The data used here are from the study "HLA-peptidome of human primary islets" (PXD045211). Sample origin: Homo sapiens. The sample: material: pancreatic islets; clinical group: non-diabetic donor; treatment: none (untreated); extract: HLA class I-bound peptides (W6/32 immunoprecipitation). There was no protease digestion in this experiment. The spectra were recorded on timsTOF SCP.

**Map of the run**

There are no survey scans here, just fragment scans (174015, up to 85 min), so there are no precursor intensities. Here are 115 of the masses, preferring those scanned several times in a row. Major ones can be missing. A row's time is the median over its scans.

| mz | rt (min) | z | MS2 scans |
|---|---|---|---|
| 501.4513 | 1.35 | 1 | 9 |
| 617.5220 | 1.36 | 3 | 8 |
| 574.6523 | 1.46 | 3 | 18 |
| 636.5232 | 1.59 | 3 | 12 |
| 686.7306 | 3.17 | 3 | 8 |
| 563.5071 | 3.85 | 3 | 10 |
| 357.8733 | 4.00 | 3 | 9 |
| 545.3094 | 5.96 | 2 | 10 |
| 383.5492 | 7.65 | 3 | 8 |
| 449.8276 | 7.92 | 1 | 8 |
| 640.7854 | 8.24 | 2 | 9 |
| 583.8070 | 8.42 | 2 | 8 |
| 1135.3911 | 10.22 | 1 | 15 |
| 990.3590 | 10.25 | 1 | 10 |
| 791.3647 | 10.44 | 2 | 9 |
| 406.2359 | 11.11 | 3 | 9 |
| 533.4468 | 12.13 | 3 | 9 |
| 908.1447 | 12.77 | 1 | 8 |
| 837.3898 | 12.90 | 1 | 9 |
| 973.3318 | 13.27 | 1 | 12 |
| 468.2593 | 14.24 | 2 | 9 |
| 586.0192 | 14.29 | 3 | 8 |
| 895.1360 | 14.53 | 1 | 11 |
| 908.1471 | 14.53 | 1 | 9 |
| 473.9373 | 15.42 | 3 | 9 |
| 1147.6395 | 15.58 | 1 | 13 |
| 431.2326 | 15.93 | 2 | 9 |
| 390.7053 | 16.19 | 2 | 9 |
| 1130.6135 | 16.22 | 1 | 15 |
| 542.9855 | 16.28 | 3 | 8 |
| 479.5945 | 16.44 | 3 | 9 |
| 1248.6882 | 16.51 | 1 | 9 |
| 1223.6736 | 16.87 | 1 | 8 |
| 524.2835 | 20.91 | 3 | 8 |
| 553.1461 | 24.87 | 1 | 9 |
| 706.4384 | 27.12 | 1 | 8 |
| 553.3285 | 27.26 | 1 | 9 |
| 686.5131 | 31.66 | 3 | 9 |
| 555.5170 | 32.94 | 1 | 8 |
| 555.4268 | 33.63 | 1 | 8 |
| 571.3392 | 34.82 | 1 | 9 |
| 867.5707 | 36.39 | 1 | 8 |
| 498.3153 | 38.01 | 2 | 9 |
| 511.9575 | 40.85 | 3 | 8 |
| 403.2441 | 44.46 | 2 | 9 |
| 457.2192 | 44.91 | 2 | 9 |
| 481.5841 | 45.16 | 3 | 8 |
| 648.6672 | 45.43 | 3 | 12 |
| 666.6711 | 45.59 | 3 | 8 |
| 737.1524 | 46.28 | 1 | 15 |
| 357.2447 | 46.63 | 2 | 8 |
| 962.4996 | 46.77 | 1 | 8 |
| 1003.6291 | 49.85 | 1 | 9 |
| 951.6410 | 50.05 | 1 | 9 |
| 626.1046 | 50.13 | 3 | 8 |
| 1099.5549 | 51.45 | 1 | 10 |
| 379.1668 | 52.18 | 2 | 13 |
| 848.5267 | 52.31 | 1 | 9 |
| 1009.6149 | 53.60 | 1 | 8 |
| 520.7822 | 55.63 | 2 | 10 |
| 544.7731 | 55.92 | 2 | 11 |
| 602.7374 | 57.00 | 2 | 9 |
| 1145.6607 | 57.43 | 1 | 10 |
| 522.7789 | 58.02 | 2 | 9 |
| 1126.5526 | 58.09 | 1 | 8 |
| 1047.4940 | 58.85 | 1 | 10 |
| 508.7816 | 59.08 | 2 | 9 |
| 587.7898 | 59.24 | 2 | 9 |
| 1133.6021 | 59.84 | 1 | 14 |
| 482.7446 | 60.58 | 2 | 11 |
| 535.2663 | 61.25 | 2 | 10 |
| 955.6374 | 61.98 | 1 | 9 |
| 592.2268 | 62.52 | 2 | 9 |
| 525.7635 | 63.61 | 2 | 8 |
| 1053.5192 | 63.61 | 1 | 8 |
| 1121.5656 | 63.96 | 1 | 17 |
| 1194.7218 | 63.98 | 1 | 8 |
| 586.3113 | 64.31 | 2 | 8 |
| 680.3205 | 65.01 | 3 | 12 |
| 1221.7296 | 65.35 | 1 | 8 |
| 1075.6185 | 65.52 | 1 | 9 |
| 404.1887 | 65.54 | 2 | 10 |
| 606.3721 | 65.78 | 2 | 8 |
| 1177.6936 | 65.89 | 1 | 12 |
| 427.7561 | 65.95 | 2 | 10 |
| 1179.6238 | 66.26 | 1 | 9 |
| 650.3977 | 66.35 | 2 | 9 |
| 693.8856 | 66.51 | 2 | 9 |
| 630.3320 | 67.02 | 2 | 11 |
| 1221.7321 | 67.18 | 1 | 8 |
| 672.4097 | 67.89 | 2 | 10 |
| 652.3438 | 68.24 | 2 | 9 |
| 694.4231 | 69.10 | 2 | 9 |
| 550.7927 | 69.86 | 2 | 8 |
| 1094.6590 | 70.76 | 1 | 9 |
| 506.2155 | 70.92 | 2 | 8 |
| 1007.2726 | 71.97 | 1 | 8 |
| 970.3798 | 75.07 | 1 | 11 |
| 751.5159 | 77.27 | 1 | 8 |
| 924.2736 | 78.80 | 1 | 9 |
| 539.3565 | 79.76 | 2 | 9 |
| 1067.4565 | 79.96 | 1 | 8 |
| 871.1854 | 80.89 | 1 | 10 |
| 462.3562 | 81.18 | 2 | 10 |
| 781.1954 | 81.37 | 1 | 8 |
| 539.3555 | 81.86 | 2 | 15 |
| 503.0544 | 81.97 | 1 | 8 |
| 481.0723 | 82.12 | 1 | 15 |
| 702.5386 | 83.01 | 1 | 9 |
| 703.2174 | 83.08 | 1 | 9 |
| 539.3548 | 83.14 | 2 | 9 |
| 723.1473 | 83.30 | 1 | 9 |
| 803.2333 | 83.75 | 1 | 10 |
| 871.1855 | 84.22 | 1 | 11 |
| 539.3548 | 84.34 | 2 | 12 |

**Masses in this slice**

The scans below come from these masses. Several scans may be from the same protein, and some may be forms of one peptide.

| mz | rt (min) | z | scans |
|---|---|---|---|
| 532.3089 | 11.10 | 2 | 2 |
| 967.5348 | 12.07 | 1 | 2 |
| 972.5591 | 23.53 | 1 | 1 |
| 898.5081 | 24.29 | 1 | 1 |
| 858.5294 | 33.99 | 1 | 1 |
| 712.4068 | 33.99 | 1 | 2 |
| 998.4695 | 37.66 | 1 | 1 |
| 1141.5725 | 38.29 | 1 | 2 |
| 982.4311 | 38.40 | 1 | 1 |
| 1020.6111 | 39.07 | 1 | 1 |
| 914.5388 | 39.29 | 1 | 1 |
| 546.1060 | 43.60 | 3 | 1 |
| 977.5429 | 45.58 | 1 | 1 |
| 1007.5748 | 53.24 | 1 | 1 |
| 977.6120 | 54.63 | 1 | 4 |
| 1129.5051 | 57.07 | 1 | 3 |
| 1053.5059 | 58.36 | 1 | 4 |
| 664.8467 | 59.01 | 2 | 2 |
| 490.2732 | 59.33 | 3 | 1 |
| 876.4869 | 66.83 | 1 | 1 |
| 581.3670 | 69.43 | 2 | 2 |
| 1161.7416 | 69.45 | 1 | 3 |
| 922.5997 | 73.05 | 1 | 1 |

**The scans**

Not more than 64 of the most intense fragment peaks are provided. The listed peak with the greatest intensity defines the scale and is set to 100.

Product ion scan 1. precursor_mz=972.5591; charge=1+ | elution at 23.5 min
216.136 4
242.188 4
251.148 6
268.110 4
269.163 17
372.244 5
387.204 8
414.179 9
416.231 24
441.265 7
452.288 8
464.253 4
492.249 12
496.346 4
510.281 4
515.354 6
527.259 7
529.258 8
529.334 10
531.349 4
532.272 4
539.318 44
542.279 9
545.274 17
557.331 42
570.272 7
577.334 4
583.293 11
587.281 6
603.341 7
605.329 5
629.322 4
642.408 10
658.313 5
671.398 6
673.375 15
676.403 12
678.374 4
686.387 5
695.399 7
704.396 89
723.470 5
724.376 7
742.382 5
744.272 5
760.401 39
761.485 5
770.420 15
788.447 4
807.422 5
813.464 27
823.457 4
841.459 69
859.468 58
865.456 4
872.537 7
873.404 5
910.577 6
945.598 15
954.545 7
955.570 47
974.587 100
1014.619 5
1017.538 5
Marked peaks: {"269.163": "y2+", "416.231": "y3+", "545.274": "y4+", "673.375": "y5+", "760.401": "y6+", "557.331": "b5+", "704.396": "b6+", "841.459": "b7+", "251.148": "y2-H2O+", "527.259": "y4-H2O+", "539.318": "b5-H2O+", "686.387": "b6-H2O+", "823.457": "b7-H2O+", "529.334": "a5+", "676.403": "a6+", "813.464": "a7+", "954.545": "precursor-H2O+", "216.136": "int SK", "414.179": "int EFH", "492.249": "int SKEF", "542.279": "int KEFH"}
Best hit: VLSKEFHL
ID confidence: 0.99

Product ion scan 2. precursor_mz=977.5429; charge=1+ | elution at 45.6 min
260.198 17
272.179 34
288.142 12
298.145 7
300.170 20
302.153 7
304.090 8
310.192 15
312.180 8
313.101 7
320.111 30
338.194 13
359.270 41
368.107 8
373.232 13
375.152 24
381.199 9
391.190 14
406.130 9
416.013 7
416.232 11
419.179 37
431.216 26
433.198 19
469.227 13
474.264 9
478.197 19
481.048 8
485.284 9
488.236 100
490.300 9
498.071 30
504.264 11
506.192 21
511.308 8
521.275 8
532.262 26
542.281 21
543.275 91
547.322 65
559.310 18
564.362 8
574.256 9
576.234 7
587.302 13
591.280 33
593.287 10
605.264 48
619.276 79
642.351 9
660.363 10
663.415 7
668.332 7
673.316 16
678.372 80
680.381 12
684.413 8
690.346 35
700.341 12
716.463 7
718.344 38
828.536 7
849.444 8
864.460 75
Marked peaks: {"260.198": "y2+", "359.270": "y3+", "490.300": "y4+", "547.322": "y5+", "678.372": "y6+", "864.460": "y7+", "300.170": "b2+", "431.216": "b3+", "488.236": "b4+", "619.276": "b5+", "718.344": "b6+", "700.341": "b6-H2O+", "272.179": "a2+", "591.280": "a5+", "690.346": "a6+", "288.142": "int GMV", "320.111": "int MGM", "375.152": "int WMG", "416.232": "int GMVK", "419.179": "int MGMV", "506.192": "int WMGM"}
Best hit: IWMGMVKI
ID confidence: 0.99

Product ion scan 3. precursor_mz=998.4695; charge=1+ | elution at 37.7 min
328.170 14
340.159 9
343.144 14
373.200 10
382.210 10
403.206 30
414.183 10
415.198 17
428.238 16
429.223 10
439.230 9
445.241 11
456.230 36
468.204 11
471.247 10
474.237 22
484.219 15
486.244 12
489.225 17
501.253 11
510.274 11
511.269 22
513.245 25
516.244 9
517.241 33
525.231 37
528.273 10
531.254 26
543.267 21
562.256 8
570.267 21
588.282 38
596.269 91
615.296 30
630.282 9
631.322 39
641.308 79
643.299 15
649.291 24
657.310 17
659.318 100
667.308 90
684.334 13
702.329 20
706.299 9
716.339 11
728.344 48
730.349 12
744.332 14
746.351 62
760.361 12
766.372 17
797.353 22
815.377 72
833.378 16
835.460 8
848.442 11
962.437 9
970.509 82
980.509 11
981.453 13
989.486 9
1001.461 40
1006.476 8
Marked peaks: {"340.159": "y3+", "468.204": "y5+", "525.231": "y6+", "596.269": "y7+", "667.308": "y8+", "766.372": "y9+", "403.206": "b4+", "474.237": "b5+", "531.254": "b6+", "588.282": "b7+", "659.318": "b8+", "746.351": "b9+", "833.378": "b10+", "649.291": "y8-H2O+", "456.230": "b5-H2O+", "513.245": "b6-H2O+", "570.267": "b7-H2O+", "641.308": "b8-H2O+", "728.344": "b9-H2O+", "815.377": "b10-H2O+", "631.322": "a8+", "981.453": "precursor-NH3+"}
Best hit: MTVAAGGASSF
ID confidence: 0.99

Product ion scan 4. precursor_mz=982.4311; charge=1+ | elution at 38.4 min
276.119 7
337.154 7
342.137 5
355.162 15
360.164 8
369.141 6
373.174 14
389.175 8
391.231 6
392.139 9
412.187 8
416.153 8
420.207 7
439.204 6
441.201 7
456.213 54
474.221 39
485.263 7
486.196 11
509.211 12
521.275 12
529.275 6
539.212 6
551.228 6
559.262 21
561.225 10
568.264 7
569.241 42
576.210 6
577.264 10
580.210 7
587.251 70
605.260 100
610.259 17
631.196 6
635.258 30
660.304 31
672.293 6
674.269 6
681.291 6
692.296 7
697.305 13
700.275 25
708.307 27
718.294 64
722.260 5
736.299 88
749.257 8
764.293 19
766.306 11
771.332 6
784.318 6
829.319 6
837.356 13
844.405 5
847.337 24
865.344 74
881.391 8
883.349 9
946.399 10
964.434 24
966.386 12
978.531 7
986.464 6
Marked peaks: {"509.211": "y4+", "610.259": "y5+", "784.318": "y7+", "881.391": "y8+", "373.174": "b4+", "474.221": "b5+", "605.260": "b6+", "736.299": "b7+", "865.344": "b8+", "360.164": "y3-H2O+", "766.306": "y7-H2O+", "355.162": "b4-H2O+", "456.213": "b5-H2O+", "587.251": "b6-H2O+", "718.294": "b7-H2O+", "847.337": "b8-H2O+", "577.264": "a6+", "708.307": "a7+", "837.356": "a8+", "276.119": "int SST", "635.258": "int PSSTMM"}
Best hit: TPSSTMMEV
ID confidence: 0.99

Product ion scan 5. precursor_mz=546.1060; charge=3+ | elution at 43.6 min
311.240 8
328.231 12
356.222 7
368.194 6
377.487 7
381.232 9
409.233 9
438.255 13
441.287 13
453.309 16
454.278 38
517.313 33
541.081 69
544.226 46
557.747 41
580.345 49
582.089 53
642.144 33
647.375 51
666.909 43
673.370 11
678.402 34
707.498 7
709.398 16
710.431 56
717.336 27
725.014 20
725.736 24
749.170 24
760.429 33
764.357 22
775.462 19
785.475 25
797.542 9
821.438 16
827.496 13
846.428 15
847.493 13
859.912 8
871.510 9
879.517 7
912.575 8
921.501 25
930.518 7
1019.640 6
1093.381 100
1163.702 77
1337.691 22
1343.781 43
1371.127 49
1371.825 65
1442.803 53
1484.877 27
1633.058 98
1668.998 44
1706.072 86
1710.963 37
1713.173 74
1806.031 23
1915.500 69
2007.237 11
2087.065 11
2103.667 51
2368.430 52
Marked peaks: -
Best hit: not identified

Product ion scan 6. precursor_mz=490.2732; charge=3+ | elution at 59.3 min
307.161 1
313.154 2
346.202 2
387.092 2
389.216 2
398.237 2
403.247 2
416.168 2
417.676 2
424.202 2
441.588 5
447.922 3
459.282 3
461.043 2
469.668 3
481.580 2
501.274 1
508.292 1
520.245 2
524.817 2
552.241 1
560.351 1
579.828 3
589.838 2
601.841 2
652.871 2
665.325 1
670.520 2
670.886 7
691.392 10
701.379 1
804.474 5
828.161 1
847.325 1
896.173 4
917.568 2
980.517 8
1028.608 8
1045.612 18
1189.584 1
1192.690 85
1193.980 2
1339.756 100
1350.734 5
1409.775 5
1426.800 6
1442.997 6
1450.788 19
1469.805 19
Marked peaks: {"560.351": "y4+", "691.392": "y5+", "346.202": "y5++", "804.474": "y6+", "917.568": "y7+", "459.282": "y7++", "1045.612": "y8+", "1192.690": "y9+", "398.237": "y9+++", "1339.756": "y10+", "552.241": "b4+", "665.325": "b5+", "1028.608": "y8-NH3+", "652.871": "b10-NH3++", "389.216": "int FQL"}
Best hit: [Acetyl]-SFFQLLMKRKE
ID confidence: 0.99

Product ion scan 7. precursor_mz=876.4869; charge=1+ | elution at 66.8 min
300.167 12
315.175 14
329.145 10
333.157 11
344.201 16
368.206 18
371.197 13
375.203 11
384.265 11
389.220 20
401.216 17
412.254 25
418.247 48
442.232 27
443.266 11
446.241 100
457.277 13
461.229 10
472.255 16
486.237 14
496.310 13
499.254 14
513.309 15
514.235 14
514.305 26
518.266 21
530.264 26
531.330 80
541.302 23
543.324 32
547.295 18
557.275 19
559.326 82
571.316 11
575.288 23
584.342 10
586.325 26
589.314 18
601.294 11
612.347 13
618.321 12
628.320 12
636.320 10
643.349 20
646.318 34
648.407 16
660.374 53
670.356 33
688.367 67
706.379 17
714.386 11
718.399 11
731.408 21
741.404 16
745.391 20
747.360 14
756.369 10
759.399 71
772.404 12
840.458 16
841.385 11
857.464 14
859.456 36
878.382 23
Marked peaks: {"706.379": "y7+", "375.203": "b4+", "446.241": "b5+", "559.326": "b6+", "688.367": "b7+", "759.399": "b8+", "670.356": "b7-H2O+", "418.247": "a5+", "531.330": "a6+", "660.374": "a7+", "731.408": "a8+", "859.456": "precursor-NH3+", "371.197": "int GALE", "389.220": "int LFGA"}
Best hit: GLFGALEAV
ID confidence: 0.95

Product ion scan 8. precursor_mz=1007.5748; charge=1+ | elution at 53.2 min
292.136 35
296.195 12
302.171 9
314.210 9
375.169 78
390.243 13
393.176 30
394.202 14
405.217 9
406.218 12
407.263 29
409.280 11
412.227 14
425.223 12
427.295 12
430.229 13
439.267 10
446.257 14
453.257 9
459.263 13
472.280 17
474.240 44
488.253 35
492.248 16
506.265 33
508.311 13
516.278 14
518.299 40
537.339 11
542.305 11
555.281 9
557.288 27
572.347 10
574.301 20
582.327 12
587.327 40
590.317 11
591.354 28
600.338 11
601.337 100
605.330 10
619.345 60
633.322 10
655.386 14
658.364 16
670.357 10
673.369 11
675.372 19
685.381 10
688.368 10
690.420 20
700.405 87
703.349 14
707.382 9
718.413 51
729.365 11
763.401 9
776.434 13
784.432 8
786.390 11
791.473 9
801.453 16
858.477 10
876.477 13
Marked peaks: {"390.243": "b3+", "518.299": "b4+", "619.345": "b5+", "718.413": "b6+", "876.477": "b8+", "472.280": "y5-H2O+", "600.338": "y6-H2O+", "763.401": "y7-H2O+", "601.337": "b5-H2O+", "700.405": "b6-H2O+", "801.453": "b7-H2O+", "858.477": "b8-H2O+", "591.354": "a5+", "690.420": "a6+", "302.171": "int TVT", "375.169": "int YQT-H2O", "393.176": "int YQT", "405.217": "int LYQ", "430.229": "int QTVT", "492.248": "int YQTV", "506.265": "int LYQT"}
Best hit: ILYQTVTGL
ID confidence: 0.99

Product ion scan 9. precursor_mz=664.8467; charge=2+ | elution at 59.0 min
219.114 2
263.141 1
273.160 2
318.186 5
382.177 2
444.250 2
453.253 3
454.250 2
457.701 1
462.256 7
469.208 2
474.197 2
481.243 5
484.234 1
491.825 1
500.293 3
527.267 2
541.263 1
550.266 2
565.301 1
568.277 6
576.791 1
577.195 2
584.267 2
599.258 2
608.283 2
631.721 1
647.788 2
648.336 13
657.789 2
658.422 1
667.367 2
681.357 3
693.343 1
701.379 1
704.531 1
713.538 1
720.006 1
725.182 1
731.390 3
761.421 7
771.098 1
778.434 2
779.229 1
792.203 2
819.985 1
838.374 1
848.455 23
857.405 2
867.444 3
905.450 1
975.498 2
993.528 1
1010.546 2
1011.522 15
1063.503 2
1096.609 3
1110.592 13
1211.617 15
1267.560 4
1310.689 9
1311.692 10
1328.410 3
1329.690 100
Marked peaks: {"462.256": "y4+", "648.336": "y5+", "761.421": "y6+", "848.455": "y7+", "1011.522": "y8+", "1110.592": "y9+", "219.114": "b2+", "318.186": "b3+", "481.243": "b4+", "568.277": "b5+", "681.357": "b6+", "867.444": "b7+", "1096.609": "b9+", "1211.617": "b10+", "444.250": "y4-H2O+", "993.528": "y8-H2O+", "550.266": "b5-H2O+", "453.253": "a4+", "454.250": "a4+ isotope"}
Best hit: FAVYSLWKTDV
ID confidence: 0.99

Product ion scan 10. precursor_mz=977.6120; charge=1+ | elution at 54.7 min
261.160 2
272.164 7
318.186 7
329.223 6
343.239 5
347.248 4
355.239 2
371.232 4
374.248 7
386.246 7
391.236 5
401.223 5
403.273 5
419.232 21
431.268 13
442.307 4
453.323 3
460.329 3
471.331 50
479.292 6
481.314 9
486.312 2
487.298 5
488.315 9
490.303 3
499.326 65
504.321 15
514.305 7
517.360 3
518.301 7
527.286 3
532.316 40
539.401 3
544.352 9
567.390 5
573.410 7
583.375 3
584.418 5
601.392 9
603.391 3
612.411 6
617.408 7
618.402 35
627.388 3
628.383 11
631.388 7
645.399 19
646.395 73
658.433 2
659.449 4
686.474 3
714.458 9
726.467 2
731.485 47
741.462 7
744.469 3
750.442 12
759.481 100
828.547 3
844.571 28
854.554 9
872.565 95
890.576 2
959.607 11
Marked peaks: {"479.292": "y4+", "750.442": "y7+", "329.223": "b3+", "386.246": "b4+", "499.326": "b5+", "646.395": "b6+", "759.481": "b7+", "872.565": "b8+", "631.388": "y6-H2O+", "481.314": "b5-H2O+", "628.383": "b6-H2O+", "741.462": "b7-H2O+", "854.554": "b8-H2O+", "471.331": "a5+", "618.402": "a6+", "731.485": "a7+", "844.571": "a8+", "959.607": "precursor-H2O+", "261.160": "int IF", "272.164": "int TGI", "318.186": "int GIF", "371.232": "int VTGI", "374.248": "int IFL", "419.232": "int TGIF", "431.268": "int GIFL"}
Best hit: KVTGIFLLS
ID confidence: 0.99

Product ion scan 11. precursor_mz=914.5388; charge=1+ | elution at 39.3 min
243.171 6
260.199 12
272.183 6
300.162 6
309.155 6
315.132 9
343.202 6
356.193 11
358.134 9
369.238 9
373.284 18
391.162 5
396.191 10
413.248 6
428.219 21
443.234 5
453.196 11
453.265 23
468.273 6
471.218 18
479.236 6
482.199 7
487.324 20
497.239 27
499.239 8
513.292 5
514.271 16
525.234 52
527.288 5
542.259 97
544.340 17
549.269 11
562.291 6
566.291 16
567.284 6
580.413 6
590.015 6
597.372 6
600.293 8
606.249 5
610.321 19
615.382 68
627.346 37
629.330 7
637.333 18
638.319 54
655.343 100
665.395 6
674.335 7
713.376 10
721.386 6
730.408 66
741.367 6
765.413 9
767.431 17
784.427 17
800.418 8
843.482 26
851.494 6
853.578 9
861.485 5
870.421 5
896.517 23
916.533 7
Marked peaks: {"260.199": "y2+", "373.284": "y3+", "487.324": "y4+", "544.340": "y5+", "615.382": "y6+", "730.408": "y7+", "843.482": "y8+", "300.162": "b3+", "428.219": "b5+", "542.259": "b6+", "655.343": "b7+", "713.376": "y7-NH3+", "525.234": "b6-NH3+", "637.333": "b7-H2O+", "638.319": "b7-NH3+", "765.413": "b8-H2O+", "514.271": "a6+", "627.346": "a7+", "896.517": "precursor-H2O+", "356.193": "int AGNI", "358.134": "int DAGN", "413.248": "int GNIK"}
Best hit: ALDAGNIKL
ID confidence: 0.99

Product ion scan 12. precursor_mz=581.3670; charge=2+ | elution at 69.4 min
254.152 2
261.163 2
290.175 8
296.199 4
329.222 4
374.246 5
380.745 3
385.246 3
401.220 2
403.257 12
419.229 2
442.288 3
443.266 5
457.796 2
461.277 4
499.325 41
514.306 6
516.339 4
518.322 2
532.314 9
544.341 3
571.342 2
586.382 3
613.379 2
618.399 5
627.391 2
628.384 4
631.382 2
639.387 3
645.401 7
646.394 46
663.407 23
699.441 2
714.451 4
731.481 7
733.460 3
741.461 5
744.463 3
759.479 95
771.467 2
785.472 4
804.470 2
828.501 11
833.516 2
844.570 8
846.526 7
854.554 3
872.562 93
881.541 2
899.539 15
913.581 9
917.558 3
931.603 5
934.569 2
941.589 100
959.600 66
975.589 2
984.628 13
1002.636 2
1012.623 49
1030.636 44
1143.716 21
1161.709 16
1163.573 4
Relative to scan 10, the neutral mass is about 184.11 Da heavier. Recurring here: that scan's b3+, b5+, b6+, b7+ and b8+. Shifted by that mass: scan 10's y4+ to 663.407 (y6+ here), y7+ to 934.569 (y9+ here).
Marked peaks: {"290.175": "y3+", "403.257": "y4+", "516.339": "y5+", "663.407": "y6+", "833.516": "y8+", "934.569": "y9+", "329.222": "b3+", "499.325": "b5+", "646.394": "b6+", "759.479": "b7+", "872.562": "b8+", "959.600": "b9+", "1030.636": "b10+", "385.246": "y4-H2O+", "645.401": "y6-H2O+", "628.384": "b6-H2O+", "741.461": "b7-H2O+", "854.554": "b8-H2O+", "941.589": "b9-H2O+", "1012.623": "b10-H2O+", "618.399": "a6+", "731.481": "a7+", "844.570": "a8+", "931.603": "a9+", "1002.636": "a10+", "261.163": "int IF", "374.246": "int IFL", "419.229": "int TGIF", "461.277": "int FLLS"}
Best hit: KVTGIFLLSAL
ID confidence: 0.99

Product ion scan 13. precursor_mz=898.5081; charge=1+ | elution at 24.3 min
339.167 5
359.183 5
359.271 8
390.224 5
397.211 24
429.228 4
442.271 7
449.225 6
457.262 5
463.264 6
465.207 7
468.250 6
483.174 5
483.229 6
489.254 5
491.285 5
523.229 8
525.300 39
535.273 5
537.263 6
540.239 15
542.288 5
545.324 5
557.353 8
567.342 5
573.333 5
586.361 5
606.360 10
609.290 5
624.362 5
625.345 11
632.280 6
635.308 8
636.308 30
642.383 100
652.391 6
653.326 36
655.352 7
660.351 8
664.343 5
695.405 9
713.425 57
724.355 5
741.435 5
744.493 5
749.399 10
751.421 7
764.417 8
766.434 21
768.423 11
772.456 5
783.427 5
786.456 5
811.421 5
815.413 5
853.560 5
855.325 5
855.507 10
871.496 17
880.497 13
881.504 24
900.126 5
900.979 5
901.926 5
Marked peaks: {"359.271": "y3+", "545.324": "y5+", "642.383": "y6+", "713.425": "y7+", "483.229": "b5+", "540.239": "b6+", "653.326": "b7+", "624.362": "y6-H2O+", "625.345": "y6-NH3+", "695.405": "y7-H2O+", "465.207": "b5-H2O+", "523.229": "b6-NH3+", "635.308": "b7-H2O+", "636.308": "b7-NH3+", "764.417": "b8-NH3+", "880.497": "precursor-H2O+", "881.504": "precursor-NH3+", "397.211": "int PEGL", "525.300": "int PEGLK"}
Best hit: GQAPEGLKV
ID confidence: 0.99

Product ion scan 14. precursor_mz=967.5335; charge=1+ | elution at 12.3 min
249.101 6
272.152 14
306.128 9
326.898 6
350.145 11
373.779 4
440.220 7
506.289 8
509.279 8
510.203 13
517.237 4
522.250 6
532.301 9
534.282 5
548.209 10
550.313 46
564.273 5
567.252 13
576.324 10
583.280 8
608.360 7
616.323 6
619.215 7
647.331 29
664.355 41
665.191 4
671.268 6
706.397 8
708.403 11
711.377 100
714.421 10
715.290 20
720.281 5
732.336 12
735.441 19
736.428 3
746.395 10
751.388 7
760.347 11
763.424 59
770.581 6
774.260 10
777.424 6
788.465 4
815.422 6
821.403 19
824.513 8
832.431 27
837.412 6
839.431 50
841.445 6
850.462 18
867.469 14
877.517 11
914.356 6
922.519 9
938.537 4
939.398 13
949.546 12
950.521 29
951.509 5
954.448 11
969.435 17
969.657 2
Marked peaks: {"711.377": "y7+", "839.431": "y8+", "550.313": "b5+", "664.355": "b6+", "763.424": "b7+", "850.462": "b8+", "532.301": "b5-H2O+", "647.331": "b6-NH3+", "746.395": "b7-NH3+", "832.431": "b8-H2O+", "949.546": "precursor-H2O+", "950.521": "precursor-NH3+", "951.509": "precursor-NH3+ isotope"}
Best hit: KQHGVNVSV
ID confidence: 0.99

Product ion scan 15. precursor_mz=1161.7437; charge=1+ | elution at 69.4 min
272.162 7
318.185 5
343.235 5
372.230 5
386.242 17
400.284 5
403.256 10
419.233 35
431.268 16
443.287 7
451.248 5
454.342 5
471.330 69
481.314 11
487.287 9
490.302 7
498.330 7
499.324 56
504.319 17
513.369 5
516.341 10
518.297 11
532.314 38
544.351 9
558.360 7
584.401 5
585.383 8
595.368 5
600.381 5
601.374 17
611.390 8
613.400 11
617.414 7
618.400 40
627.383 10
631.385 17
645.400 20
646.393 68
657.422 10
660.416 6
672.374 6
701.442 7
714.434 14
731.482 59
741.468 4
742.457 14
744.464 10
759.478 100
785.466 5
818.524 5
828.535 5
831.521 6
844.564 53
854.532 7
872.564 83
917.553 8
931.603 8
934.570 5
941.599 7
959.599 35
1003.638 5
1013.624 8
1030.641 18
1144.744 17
The same neutral mass as scan 12, at another charge and at about the same time. The peaks in common include that scan's b6+, b7+, b8+, b9+, b10+, y4+, y5+ and y9+.
Marked peaks: {"403.256": "y4+", "516.341": "y5+", "934.570": "y9+", "386.242": "b4+", "499.324": "b5+", "646.393": "b6+", "759.478": "b7+", "872.564": "b8+", "959.599": "b9+", "1030.641": "b10+", "272.162": "y3-H2O+", "498.330": "y5-H2O+", "645.400": "y6-H2O+", "481.314": "b5-H2O+", "741.468": "b7-H2O+", "742.457": "b7-NH3+", "941.599": "b9-H2O+", "471.330": "a5+", "618.400": "a6+", "731.482": "a7+", "844.564": "a8+", "931.603": "a9+", "318.185": "int GIF", "419.233": "int TGIF", "431.268": "int GIFL"}
Best hit: KVTGIFLLSAL
ID confidence: 0.99

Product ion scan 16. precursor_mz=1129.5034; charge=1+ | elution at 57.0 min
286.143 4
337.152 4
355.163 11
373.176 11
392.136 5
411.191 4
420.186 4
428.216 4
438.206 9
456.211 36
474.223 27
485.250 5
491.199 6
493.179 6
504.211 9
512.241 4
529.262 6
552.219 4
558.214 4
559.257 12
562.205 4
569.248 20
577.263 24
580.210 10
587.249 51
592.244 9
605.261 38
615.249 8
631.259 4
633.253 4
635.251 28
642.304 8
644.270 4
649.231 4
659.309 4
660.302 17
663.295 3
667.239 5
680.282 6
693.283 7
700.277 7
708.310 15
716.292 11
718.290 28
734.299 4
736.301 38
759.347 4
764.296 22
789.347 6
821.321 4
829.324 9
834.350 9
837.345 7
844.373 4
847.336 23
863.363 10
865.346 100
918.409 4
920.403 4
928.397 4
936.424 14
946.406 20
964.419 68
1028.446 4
Relative to scan 4, this peptide measures about 147.07 Da heavier. Recurring here: that scan's b4+, b5+, b6+, b7+ and b8+. Moved by the same mass: that scan's y8+ to 1028.446 (y9+ here).
Marked peaks: {"844.373": "y7+", "1028.446": "y9+", "286.143": "b3+", "373.176": "b4+", "474.223": "b5+", "605.261": "b6+", "736.301": "b7+", "865.346": "b8+", "964.419": "b9+", "456.211": "b5-H2O+", "587.249": "b6-H2O+", "718.290": "b7-H2O+", "847.336": "b8-H2O+", "946.406": "b9-H2O+", "577.263": "a6+", "708.310": "a7+", "837.345": "a8+", "936.424": "a9+", "392.136": "int MME", "491.199": "int MMEV", "493.179": "int TMME", "504.211": "int PSSTM", "635.251": "int PSSTMM"}
Best hit: TPSSTMMEVF
ID confidence: 0.99

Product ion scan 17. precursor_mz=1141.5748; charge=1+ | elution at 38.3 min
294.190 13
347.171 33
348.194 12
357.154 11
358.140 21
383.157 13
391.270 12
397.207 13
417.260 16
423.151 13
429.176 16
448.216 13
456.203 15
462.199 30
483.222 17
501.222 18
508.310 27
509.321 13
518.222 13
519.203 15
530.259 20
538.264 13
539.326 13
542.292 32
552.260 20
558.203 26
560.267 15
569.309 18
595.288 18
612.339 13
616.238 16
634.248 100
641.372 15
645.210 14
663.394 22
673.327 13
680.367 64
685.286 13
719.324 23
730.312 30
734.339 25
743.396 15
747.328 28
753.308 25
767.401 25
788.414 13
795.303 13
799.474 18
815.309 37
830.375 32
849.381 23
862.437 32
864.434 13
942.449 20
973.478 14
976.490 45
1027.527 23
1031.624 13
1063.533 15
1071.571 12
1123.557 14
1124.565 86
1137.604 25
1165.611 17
Marked peaks: {"294.190": "y2+", "508.310": "y4+", "680.367": "y6+", "767.401": "y7+", "1027.527": "y9+", "462.199": "b4+", "519.203": "b5+", "634.248": "b6+", "747.328": "b7+", "976.490": "b9+", "501.222": "b5-H2O+", "616.238": "b6-H2O+", "730.312": "b7-NH3+", "830.375": "b8-H2O+", "347.171": "a3+", "1123.557": "precursor-H2O+", "1124.565": "precursor-NH3+", "423.151": "int YSGD", "509.321": "y4+ isotope"}
Best hit: NPYSGDLTKF
ID confidence: 0.99

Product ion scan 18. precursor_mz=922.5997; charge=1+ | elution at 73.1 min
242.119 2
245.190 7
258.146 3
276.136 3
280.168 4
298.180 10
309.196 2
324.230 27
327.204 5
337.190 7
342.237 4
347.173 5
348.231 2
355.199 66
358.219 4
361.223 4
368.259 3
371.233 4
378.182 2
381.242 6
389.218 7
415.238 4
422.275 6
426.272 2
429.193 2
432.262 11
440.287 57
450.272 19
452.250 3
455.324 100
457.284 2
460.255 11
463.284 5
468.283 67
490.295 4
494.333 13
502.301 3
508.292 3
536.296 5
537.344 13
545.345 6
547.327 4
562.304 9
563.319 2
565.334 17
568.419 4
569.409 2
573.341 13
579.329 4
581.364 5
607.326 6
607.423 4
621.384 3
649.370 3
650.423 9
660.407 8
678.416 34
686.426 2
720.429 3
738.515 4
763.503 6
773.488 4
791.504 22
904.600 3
Marked peaks: {"245.190": "y2+", "455.324": "y4+", "568.419": "y5+", "738.515": "y7+", "298.180": "b3+", "355.199": "b4+", "468.283": "b5+", "565.334": "b6+", "678.416": "b7+", "791.504": "b8+", "337.190": "b4-H2O+", "450.272": "b5-H2O+", "547.327": "b6-H2O+", "660.407": "b7-H2O+", "773.488": "b8-H2O+", "327.204": "a4+", "440.287": "a5+", "537.344": "a6+", "650.423": "a7+", "763.503": "a8+", "904.600": "precursor-H2O+", "258.146": "int SIG", "324.230": "int IPL", "371.233": "int SIGI"}
Best hit: PSIGIPLLL
ID confidence: 0.99

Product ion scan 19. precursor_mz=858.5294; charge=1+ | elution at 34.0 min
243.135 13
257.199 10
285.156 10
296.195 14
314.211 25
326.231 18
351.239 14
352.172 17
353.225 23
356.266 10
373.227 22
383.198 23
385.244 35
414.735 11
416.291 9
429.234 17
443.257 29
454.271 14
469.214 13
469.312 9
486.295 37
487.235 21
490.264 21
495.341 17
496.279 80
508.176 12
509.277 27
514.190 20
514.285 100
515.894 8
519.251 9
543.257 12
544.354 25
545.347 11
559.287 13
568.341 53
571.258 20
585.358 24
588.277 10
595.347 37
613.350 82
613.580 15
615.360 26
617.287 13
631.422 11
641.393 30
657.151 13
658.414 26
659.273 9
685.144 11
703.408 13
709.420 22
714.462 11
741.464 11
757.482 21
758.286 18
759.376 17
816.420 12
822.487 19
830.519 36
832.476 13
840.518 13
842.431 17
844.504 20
Marked peaks: {"416.291": "y4+", "545.347": "y5+", "658.414": "y6+", "757.482": "y7+", "314.211": "b3+", "443.257": "b4+", "514.285": "b5+", "613.350": "b6+", "741.464": "b7+", "641.393": "y6-NH3+", "496.279": "b5-H2O+", "595.347": "b6-H2O+", "486.295": "a5+", "585.358": "a6+", "840.518": "precursor-H2O+"}
Best hit: TVIEAVKV
ID confidence: 0.95

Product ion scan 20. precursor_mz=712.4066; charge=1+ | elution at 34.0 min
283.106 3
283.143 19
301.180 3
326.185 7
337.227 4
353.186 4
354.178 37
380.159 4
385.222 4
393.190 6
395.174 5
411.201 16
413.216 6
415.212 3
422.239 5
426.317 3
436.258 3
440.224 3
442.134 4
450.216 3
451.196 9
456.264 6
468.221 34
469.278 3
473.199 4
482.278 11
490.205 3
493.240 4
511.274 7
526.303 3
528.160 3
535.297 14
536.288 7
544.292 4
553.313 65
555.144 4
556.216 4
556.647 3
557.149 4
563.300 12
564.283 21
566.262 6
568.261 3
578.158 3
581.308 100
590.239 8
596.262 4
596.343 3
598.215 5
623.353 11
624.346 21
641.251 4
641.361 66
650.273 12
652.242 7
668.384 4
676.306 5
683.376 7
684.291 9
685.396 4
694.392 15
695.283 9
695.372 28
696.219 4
Marked peaks: {"641.361": "y7+", "354.178": "b4+", "411.201": "b5+", "468.221": "b6+", "581.308": "b7+", "624.346": "y7-NH3+", "393.190": "b5-H2O+", "450.216": "b6-H2O+", "451.196": "b6-NH3+", "563.300": "b7-H2O+", "564.283": "b7-NH3+", "326.185": "a4+", "440.224": "a6+", "553.313": "a7+", "694.392": "precursor-H2O+", "695.372": "precursor-NH3+", "283.143": "int PGQ"}
Best hit: APGQGGIL
ID confidence: 0.95

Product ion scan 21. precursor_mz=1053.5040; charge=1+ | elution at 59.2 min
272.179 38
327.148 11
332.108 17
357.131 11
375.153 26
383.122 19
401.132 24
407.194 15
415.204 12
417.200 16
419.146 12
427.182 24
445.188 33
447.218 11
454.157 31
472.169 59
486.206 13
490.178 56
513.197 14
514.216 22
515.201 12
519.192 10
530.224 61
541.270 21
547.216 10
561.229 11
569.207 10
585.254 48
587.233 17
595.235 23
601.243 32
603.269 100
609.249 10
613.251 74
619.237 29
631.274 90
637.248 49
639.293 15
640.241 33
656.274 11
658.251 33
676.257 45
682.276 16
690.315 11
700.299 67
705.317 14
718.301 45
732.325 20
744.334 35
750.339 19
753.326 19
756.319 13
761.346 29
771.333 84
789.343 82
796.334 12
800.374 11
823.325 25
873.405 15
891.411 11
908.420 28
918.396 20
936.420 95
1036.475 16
Marked peaks: {"639.293": "y6+", "415.204": "b3+", "530.224": "b4+", "631.274": "b5+", "718.301": "b6+", "789.343": "b7+", "936.420": "b8+", "613.251": "b5-H2O+", "700.299": "b6-H2O+", "771.333": "b7-H2O+", "918.396": "b8-H2O+", "272.179": "a2+", "690.315": "a6+", "761.346": "a7+", "908.420": "a8+", "1036.475": "precursor-NH3+", "332.108": "int DDT", "375.153": "int DTSA", "407.194": "int TSAF", "419.146": "int DDTS", "445.188": "int IDDT"}
Best hit: WIDDTSAFV
ID confidence: 0.99

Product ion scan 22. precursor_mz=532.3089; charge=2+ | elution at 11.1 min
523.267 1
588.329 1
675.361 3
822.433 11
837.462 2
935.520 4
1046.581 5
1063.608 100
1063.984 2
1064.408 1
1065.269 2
Marked peaks: {"588.329": "y5+", "675.361": "y6+", "822.433": "y7+", "935.520": "y8+", "1063.608": "precursor+"}
Best hit: KIFSGRKPM
ID confidence: 0.90

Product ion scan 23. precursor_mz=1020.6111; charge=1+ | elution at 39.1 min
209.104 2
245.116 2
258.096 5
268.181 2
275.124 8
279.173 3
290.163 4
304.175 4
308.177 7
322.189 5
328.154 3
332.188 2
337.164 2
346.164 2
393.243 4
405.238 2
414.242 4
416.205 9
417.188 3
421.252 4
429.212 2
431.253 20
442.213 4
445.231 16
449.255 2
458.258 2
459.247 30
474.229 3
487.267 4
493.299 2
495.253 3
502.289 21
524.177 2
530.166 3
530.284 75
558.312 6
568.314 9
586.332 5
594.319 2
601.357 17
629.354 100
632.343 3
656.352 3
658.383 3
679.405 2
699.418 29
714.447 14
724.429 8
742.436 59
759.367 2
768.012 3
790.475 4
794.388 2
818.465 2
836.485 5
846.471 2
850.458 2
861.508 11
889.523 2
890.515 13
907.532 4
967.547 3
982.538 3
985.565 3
Marked peaks: {"279.173": "y2+", "699.418": "y6+", "836.485": "y7+", "322.189": "b3+", "459.247": "b4+", "530.284": "b5+", "629.354": "b6+", "742.436": "b7+", "889.523": "b8+", "724.429": "b7-H2O+", "431.253": "a4+", "502.289": "a5+", "601.357": "a6+", "714.447": "a7+", "861.508": "a8+", "209.104": "int HA", "275.124": "int HH", "308.177": "int HAV", "346.164": "int HHA", "421.252": "int HAVI", "445.231": "int HHAV"}
Best hit: ALHHAVIFL
ID confidence: 0.99

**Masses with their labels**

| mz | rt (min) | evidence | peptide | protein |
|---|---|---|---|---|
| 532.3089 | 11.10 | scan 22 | KIFSGRKPM | CPT1A |
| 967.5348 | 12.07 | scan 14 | KQHGVNVSV | UBAP2L |
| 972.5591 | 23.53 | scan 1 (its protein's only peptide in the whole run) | VLSKEFHL | SET (rests on one peptide) |
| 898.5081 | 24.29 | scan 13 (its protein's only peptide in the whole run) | GQAPEGLKV | ZNF609 (rests on one peptide) |
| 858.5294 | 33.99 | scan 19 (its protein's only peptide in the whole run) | TVIEAVKV | UPRT (rests on one peptide) |
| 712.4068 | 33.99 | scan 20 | APGQGGIL | SSR2 |
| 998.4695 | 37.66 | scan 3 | MTVAAGGASSF | NMES1 |
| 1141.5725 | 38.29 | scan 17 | NPYSGDLTKF | UBAP2L |
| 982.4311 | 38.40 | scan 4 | TPSSTMMEV | UBAP2L |
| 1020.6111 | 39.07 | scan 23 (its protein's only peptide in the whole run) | ALHHAVIFL | ERMP1 (rests on one peptide) |
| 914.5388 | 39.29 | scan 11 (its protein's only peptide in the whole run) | ALDAGNIKL | PRPF40B (rests on one peptide) |
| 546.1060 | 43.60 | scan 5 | unlabelled | - |
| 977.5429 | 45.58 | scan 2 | IWMGMVKI | CPT1A |
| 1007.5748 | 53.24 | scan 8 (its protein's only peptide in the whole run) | ILYQTVTGL | RIOK1 (rests on one peptide) |
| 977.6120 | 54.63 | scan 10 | KVTGIFLLS | SPINK1 |
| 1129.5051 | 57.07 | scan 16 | TPSSTMMEVF | UBAP2L |
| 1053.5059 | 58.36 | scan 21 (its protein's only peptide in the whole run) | WIDDTSAFV | PARN (rests on one peptide) |
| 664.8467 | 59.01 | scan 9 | FAVYSLWKTDV | NMES1 |
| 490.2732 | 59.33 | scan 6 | [Acetyl]-SFFQLLMKRKE | NMES1 |
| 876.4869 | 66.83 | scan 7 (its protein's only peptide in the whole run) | GLFGALEAV | NAGLU (rests on one peptide) |
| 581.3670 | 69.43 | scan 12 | KVTGIFLLSAL | SPINK1 |
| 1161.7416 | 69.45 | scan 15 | KVTGIFLLSAL | SPINK1 |
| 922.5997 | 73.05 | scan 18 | PSIGIPLLL | SSR2 |

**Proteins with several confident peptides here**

- Scans 2 and 22: 2 peptides of Carnitine O-palmitoyltransferase 1, liver isoform (CPT1A, P50416). These scans cover residues 149-163 of its 773 residues.
- Scans 3, 6 and 9: 3 peptides of Normal mucosa of esophagus-specific gene 1 protein (NMES1, Q9C002). These scans cover residues 2-12 and 20-40 of its 83 residues.
- Scans 4, 14, 16 and 17: 4 peptides of Ubiquitin-associated protein 2-like (UBAP2L, Q14157). These scans cover residues 425-434, 856-865 and 939-947 of its 1087 residues.
- Scans 10, 12 and 15: 2 peptides of Serine protease inhibitor Kazal-type 1 (SPINK1, P00995). These scans cover residues 2-12 of its 79 residues.
- Scans 18 and 20: 2 peptides of Translocon-associated protein subunit beta (SSR2, P43308). These scans cover residues 127-134 and 159-167 of its 183 residues.